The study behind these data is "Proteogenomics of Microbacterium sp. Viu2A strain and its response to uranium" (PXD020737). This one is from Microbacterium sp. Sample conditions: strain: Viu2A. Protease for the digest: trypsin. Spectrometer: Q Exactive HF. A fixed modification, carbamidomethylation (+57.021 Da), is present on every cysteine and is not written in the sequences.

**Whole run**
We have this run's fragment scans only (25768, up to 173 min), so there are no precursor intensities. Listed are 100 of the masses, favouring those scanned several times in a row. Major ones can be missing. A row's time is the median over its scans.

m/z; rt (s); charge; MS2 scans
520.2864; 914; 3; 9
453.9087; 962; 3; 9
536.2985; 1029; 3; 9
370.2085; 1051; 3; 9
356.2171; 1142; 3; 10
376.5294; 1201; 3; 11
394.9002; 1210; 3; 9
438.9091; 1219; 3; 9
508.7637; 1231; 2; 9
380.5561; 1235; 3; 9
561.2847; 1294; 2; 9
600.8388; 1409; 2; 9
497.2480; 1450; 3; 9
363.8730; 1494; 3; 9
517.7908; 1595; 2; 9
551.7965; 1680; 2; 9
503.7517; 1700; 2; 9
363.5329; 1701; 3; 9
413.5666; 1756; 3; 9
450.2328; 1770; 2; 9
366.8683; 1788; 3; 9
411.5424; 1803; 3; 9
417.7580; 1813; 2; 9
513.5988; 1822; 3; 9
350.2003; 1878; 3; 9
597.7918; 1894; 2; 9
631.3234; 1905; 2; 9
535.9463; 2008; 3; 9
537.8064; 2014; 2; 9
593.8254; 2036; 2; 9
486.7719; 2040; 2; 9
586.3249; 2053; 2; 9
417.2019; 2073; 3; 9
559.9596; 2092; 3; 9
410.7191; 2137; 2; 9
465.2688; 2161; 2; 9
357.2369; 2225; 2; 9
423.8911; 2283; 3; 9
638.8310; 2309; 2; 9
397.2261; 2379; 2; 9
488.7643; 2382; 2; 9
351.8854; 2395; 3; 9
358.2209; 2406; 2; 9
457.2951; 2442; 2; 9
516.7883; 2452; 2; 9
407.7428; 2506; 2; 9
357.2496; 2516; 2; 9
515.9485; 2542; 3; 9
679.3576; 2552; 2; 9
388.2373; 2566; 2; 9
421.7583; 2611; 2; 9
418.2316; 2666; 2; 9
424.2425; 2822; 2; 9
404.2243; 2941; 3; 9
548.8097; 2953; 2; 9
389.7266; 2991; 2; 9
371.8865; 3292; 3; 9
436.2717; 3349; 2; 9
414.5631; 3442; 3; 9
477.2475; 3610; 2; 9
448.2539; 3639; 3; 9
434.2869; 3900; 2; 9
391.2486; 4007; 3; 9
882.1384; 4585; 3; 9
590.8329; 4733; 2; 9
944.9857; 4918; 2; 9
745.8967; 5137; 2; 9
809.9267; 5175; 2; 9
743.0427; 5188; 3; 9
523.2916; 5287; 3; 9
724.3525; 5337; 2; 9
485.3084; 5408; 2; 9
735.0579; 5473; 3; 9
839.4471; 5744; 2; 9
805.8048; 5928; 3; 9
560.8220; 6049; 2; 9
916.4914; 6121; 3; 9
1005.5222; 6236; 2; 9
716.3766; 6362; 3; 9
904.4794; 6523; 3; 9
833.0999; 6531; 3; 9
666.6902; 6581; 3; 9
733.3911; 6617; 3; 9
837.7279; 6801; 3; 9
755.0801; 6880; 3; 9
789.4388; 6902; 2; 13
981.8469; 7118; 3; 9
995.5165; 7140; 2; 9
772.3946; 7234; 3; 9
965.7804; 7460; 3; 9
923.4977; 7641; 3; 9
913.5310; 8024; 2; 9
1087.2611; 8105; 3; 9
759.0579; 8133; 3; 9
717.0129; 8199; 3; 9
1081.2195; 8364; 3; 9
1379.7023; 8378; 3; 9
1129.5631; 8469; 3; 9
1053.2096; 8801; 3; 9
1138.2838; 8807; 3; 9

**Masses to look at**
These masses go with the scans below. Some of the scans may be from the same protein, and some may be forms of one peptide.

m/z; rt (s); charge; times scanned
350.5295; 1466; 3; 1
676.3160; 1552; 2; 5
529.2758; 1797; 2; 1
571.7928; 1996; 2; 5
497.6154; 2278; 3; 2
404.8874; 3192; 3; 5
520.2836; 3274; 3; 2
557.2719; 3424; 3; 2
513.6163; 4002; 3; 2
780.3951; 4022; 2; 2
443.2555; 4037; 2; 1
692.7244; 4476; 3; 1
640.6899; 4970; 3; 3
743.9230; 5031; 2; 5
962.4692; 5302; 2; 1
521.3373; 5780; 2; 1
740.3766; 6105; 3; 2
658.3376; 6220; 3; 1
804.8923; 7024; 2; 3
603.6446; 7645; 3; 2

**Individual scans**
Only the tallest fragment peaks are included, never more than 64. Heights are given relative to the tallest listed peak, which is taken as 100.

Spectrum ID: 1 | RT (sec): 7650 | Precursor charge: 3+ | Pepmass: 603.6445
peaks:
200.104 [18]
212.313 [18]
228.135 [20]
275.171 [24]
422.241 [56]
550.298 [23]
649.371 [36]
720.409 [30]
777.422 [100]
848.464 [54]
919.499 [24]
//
Peptide: GGDDTLFALAAGAVQFGAK
Estimated confidence: probable, 90%
Annotation:
internal-AAG: 200.104
internal-VQ: 228.135
y3: 275.171
y4: 422.241
y5: 550.298
y6: 649.371
y7: 720.409
y8: 777.422
y9: 848.464
y10: 919.499

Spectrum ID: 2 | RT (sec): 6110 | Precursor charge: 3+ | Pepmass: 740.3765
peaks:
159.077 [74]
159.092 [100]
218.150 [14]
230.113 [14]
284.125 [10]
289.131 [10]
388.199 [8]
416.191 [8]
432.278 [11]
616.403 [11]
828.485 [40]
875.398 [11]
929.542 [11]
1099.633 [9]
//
Peptide: TGAWFGFSHEGITPDAITLAK
Estimated confidence: probable, 90%
Annotation:
b2: 159.077
imm. W: 159.092
y2: 218.150
b3: 230.113
internal-PDA: 284.125
a4: 388.199
b4: 416.191
y4: 432.278
y6: 616.403
y8: 828.485
y9: 929.542
y11: 1099.633

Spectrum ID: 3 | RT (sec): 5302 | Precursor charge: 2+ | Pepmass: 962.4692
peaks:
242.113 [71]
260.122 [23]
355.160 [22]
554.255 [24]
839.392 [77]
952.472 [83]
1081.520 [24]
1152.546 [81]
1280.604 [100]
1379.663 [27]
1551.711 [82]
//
Peptide: TASIGDVQAEIGIDDYTR
Estimated confidence: confident, 99%
Annotation:
b3-H2O: 242.113
b3: 260.122
y4: 554.255
y7: 839.392
y8: 952.472
y9: 1081.520
y10: 1152.546
y11: 1280.604
y12: 1379.663
y14: 1551.711

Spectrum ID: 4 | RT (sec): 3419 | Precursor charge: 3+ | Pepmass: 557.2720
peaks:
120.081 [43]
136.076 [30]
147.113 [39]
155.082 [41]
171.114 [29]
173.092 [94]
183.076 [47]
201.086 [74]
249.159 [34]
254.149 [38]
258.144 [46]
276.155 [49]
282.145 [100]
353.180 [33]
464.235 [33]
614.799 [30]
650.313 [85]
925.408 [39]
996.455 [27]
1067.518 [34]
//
Peptide: EAVAAFGRGECFVEK
Estimated confidence: probable, 90%
Annotation:
imm. F: 120.081
y1: 147.113
internal-AV: 171.114
a2: 173.092
b2-H2O: 183.076
b2: 201.086
y2-H2O: 258.144
y2: 276.155
b3-H2O: 282.145
b4-H2O: 353.180
y10^2+: 614.799
y11^2+: 650.313

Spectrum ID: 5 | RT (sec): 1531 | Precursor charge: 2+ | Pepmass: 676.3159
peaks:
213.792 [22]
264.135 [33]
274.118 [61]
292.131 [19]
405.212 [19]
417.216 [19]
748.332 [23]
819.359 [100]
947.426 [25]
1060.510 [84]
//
Peptide: QYLQAESDNQR
Estimated confidence: confident, 99%
Annotation:
a2: 264.135
b2-H2O: 274.118
b2: 292.131
b3: 405.212
y3: 417.216
y6: 748.332
y7: 819.359
y8: 947.426
y9: 1060.510

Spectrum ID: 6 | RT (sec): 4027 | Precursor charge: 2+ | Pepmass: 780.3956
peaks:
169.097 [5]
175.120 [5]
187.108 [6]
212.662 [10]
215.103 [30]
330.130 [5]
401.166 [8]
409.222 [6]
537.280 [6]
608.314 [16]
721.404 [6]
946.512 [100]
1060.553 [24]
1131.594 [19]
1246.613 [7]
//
Peptide: VDVDANPQLAQSFR
Estimated confidence: confident, 99%
Annotation:
y1: 175.120
a2: 187.108
b2: 215.103
internal-DVD: 330.130
internal-DVDA: 401.166
y3: 409.222
y4: 537.280
y5: 608.314
y6: 721.404
y8: 946.512
y9: 1060.553
y10: 1131.594
y11: 1246.613

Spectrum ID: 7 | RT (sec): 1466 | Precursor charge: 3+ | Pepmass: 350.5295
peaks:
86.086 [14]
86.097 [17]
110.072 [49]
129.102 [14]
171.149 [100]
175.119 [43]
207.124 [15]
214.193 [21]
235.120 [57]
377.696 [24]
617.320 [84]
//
Peptide: VVPHAELER
Estimated confidence: probable, 90%
Annotation:
imm. L/I: 86.097
imm. H: 110.072
a2: 171.149
y1: 175.119
internal-PH-CO: 207.124
internal-PH: 235.120
y6^2+: 377.696
y5: 617.320

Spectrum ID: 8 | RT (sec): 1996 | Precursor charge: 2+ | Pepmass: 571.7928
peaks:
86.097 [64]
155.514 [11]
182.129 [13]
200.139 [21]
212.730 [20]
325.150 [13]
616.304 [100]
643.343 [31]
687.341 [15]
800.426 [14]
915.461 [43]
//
Peptide: QVDLAPGESAR
Estimated confidence: probable, 90%
Annotation:
imm. L/I: 86.097
a2: 200.139
b3-H2O: 325.150
y6: 616.304
y7: 687.341
y8: 800.426
y9: 915.461

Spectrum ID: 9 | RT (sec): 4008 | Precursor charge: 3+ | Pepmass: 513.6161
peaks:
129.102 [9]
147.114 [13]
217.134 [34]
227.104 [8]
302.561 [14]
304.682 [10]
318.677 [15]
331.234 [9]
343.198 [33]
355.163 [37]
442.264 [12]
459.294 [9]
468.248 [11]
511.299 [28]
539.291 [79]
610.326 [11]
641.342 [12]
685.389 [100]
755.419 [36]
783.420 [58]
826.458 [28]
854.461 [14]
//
Peptide: GDRPLPFAPEQLAK
Estimated confidence: confident, 99%
Annotation:
y1-H2O: 129.102
y1: 147.114
internal-PE: 227.104
b6^2+: 318.677
y3: 331.234
y6^2+: 343.198
internal-PEQ: 355.163
y4-NH3: 442.264
y4: 459.294
internal-PEQL: 468.248
a5: 511.299
b5: 539.291
y6: 685.389
a7: 755.419
b7: 783.420
a8: 826.458
b8: 854.461

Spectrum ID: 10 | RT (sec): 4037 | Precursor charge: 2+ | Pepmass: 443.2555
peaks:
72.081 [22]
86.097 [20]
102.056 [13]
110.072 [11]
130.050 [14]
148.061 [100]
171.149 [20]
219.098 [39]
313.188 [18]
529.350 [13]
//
Peptide: VVNIVAAAE
Estimated confidence: probable, 90%
Annotation:
imm. V: 72.081
imm. L/I: 86.097
imm. E: 102.056
y1-H2O: 130.050
y1: 148.061
a2: 171.149
y2: 219.098
b3: 313.188

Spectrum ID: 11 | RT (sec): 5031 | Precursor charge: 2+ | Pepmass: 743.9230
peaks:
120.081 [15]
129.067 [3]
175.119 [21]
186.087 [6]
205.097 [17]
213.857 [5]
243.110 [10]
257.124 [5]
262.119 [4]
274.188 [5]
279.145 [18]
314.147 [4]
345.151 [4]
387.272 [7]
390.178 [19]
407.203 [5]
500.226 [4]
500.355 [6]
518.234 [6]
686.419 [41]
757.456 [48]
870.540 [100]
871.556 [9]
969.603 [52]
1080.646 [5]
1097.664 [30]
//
Peptide: FGGQQVLAGEIIVR
Estimated confidence: confident, 99%
Annotation:
imm. F: 120.081
internal-AG: 129.067
y1: 175.119
internal-GQ: 186.087
b2: 205.097
internal-GGQ: 243.110
internal-QQ: 257.124
b3: 262.119
y2: 274.188
internal-GQQ: 314.147
y3: 387.272
b4: 390.178
b5-H2O: 500.226
y4: 500.355
b5: 518.234
y6: 686.419
y7: 757.456
y8: 870.540
y9: 969.603
y10-NH3: 1080.646
y10: 1097.664

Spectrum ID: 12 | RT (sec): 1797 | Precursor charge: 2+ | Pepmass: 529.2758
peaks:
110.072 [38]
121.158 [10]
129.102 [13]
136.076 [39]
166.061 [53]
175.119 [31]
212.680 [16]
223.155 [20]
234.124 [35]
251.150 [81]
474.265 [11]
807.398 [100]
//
Peptide: LHPTAFTDR
Estimated confidence: probable, 90%
Annotation:
imm. H: 110.072
y1: 175.119
a2: 223.155
b2: 251.150
y7: 807.398

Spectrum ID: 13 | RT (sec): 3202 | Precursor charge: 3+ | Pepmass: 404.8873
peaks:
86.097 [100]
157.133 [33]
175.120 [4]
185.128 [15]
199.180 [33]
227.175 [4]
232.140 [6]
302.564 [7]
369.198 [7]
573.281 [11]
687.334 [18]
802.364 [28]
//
Peptide: ILALDNGFHGR
Estimated confidence: confident, 99%
Annotation:
imm. L/I: 86.097
internal-LA-CO: 157.133
y1: 175.120
internal-LA: 185.128
a2: 199.180
b2: 227.175
y2: 232.140
y3: 369.198
y5: 573.281
y6: 687.334
y7: 802.364

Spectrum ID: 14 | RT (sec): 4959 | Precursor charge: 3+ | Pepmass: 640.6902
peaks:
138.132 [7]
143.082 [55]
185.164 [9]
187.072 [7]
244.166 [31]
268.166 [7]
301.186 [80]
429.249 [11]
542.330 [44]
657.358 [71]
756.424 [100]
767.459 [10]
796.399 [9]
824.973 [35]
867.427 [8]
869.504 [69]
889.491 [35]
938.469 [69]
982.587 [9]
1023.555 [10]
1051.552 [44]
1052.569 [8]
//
Peptide: AAEDAGRPVAILVDLQGPK
Estimated confidence: confident, 99%
Annotation:
b2: 143.082
internal-DA: 187.072
y2: 244.166
internal-PVA: 268.166
y3: 301.186
y4: 429.249
y5: 542.330
y6: 657.358
y7: 756.424
y15^2+: 767.459
y16^2+: 824.973
b9: 867.427
y8: 869.504
y17^2+: 889.491
b10: 938.469
y9: 982.587
a11: 1023.555
b11: 1051.552

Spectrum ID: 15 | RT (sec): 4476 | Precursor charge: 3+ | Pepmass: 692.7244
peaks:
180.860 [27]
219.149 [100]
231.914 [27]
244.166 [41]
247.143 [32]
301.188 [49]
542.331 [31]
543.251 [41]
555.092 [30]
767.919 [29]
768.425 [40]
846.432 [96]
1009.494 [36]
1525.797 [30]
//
Relative to scan 14, this peptide measures about 156.10 Da heavier. Shared peaks include scan 14's y2, y3 and y5.
Peptide: RAAEDAGRPVAILVDLQGPK
Estimated confidence: possible, 60%
Runners-up: other (possible, 40%)
Annotation:
y2: 244.166
y3: 301.188
y5: 542.331
b5: 543.251
b15^2+: 767.919
b15^2+ M+1: 768.425

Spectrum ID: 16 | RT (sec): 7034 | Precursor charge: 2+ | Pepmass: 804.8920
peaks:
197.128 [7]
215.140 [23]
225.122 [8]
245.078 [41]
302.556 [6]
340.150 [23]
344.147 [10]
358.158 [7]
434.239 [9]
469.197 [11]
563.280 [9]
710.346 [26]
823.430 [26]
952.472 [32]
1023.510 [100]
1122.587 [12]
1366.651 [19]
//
Peptide: ELDEVAELFESATR
Estimated confidence: confident, 99%
Annotation:
a2: 215.140
b2-H2O: 225.122
internal-DE: 245.078
b3-H2O: 340.150
internal-DEV: 344.147
b3: 358.158
y4: 434.239
b4-H2O: 469.197
y5: 563.280
y6: 710.346
y7: 823.430
y8: 952.472
y9: 1023.510
y10: 1122.587
y12: 1366.651

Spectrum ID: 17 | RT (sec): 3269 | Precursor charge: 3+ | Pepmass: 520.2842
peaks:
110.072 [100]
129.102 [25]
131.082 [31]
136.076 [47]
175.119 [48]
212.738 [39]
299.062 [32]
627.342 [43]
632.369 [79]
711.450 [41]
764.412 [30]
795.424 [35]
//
Peptide: RLIDEHYLVGSTR
Estimated confidence: probable, 90%
Annotation:
imm. H: 110.072
imm. Y: 136.076
y1: 175.119
b5: 627.342
y6: 632.369
b6: 764.412
y7: 795.424

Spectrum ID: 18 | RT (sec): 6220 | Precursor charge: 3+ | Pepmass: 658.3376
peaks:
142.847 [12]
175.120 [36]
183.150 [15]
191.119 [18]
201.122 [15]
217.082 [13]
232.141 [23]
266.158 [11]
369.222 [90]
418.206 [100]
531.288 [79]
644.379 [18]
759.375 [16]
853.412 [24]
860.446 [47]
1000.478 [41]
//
Peptide: VEESHTGLFLSEILGEGR
Estimated confidence: probable, 90%
Annotation:
y1: 175.120
a2: 201.122
internal-ES: 217.082
y2: 232.141
y4: 418.206
y5: 531.288
y6: 644.379
b8: 853.412
y8: 860.446
b9: 1000.478

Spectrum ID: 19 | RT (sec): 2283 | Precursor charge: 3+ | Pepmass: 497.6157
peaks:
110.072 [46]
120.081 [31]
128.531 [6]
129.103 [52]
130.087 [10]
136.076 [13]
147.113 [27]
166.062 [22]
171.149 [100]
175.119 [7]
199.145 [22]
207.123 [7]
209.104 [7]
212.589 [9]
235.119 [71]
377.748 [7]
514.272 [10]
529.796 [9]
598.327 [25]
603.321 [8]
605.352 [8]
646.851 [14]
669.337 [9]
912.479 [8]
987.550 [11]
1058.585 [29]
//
Peptide: VVPHAELEREALK
Estimated confidence: probable, 90%
Annotation:
imm. H: 110.072
y1-H2O: 129.103
y1-NH3: 130.087
y1: 147.113
a2: 171.149
b2: 199.145
internal-PH-CO: 207.123
internal-HA: 209.104
internal-PH: 235.119
y9^2+: 529.796
y10^2+: 598.327
y11^2+: 646.851
y8: 987.550
y9: 1058.585

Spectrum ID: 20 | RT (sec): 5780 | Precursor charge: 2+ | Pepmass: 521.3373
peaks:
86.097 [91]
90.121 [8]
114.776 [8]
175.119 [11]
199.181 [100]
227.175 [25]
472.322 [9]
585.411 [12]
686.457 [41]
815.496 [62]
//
Peptide: LIETLLALR
Estimated confidence: confident, 99%
Annotation:
imm. L/I: 86.097
y1: 175.119
a2: 199.181
b2: 227.175
y4: 472.322
y5: 585.411
y6: 686.457
y7: 815.496

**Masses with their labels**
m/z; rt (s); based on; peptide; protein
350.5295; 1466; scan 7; VVPHAELER; 1,4-dihydroxy-2-naphthoyl-CoA synthase (A0ACD4B834)
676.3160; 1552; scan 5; QYLQAESDNQR; uvrA
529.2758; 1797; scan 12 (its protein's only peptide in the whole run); LHPTAFTDR; NAD kinase (A0ACD4B9Y3) (rests on one peptide)
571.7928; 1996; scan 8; QVDLAPGESAR; Glycoside hydrolase family 3 C-terminal domain-containing protein (A0ACD4B782)
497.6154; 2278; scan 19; VVPHAELEREALK; 1,4-dihydroxy-2-naphthoyl-CoA synthase (A0ACD4B834)
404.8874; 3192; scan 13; ILALDNGFHGR; Acetylornithine transaminase (A0AAD3X1Z7)
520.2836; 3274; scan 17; RLIDEHYLVGSTR; Transcriptional regulator (A0A4Y4B345)
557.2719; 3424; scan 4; EAVAAFGRGECFVEK; ATP-grasp domain-containing protein (A0A4Y4B6G9)
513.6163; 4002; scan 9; GDRPLPFAPEQLAK; SseB family protein (A0AAD3X1I2)
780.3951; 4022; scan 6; VDVDANPQLAQSFR; Tetratricopeptide repeat protein (A0AAD4A074)
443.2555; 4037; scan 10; VVNIVAAAE; rpmA
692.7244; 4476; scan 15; RAAEDAGRPVAILVDLQGPK (uncertain); pyk, if the peptide is right
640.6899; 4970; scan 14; AAEDAGRPVAILVDLQGPK; pyk
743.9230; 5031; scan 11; FGGQQVLAGEIIVR; rpmA
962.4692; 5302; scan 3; TASIGDVQAEIGIDDYTR; leuD
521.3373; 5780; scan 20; LIETLLALR; uvrA
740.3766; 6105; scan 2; TGAWFGFSHEGITPDAITLAK; Acetylornithine transaminase (A0AAD3X1Z7)
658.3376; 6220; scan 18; VEESHTGLFLSEILGEGR; uvrA
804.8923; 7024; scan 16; ELDEVAELFESATR; ATP-grasp domain-containing protein (A0A4Y4B6G9)
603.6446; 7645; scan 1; GGDDTLFALAAGAVQFGAK; rpmA

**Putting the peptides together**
- Scans 1, 10 and 11: 3 peptides of 50S ribosomal protein L27 (rpmA, A0ACD4B9R4, Microbacterium maritypicum). These scans cover residues 26-39, 54-72 and 77-85 of its 85 residues.
- Scans 2 and 13: 2 peptides of Acetylornithine transaminase (F6W70_15670, A0AAD3X1Z7, Microbacterium maritypicum). These scans cover residues 128-138 and 228-248 of its 401 residues.
- Scans 4 and 16: 2 peptides of ATP-grasp domain-containing protein (F6W70_15260, A0A4Y4B6G9, Microbacterium maritypicum). These scans cover residues 175-203 of its 588 residues.
- Scans 5, 18 and 20: 3 peptides of UvrABC system protein A (uvrA, A0AAD4A0N0, Microbacterium maritypicum). These scans cover residues 397-407, 540-548 and 939-956 of its 962 residues.
- Scans 7 and 19: 2 peptides of 1,4-dihydroxy-2-naphthoyl-CoA synthase (NMQ05_03820, A0ACD4B834, Microbacterium maritypicum). These scans cover residues 225-237 of its 306 residues.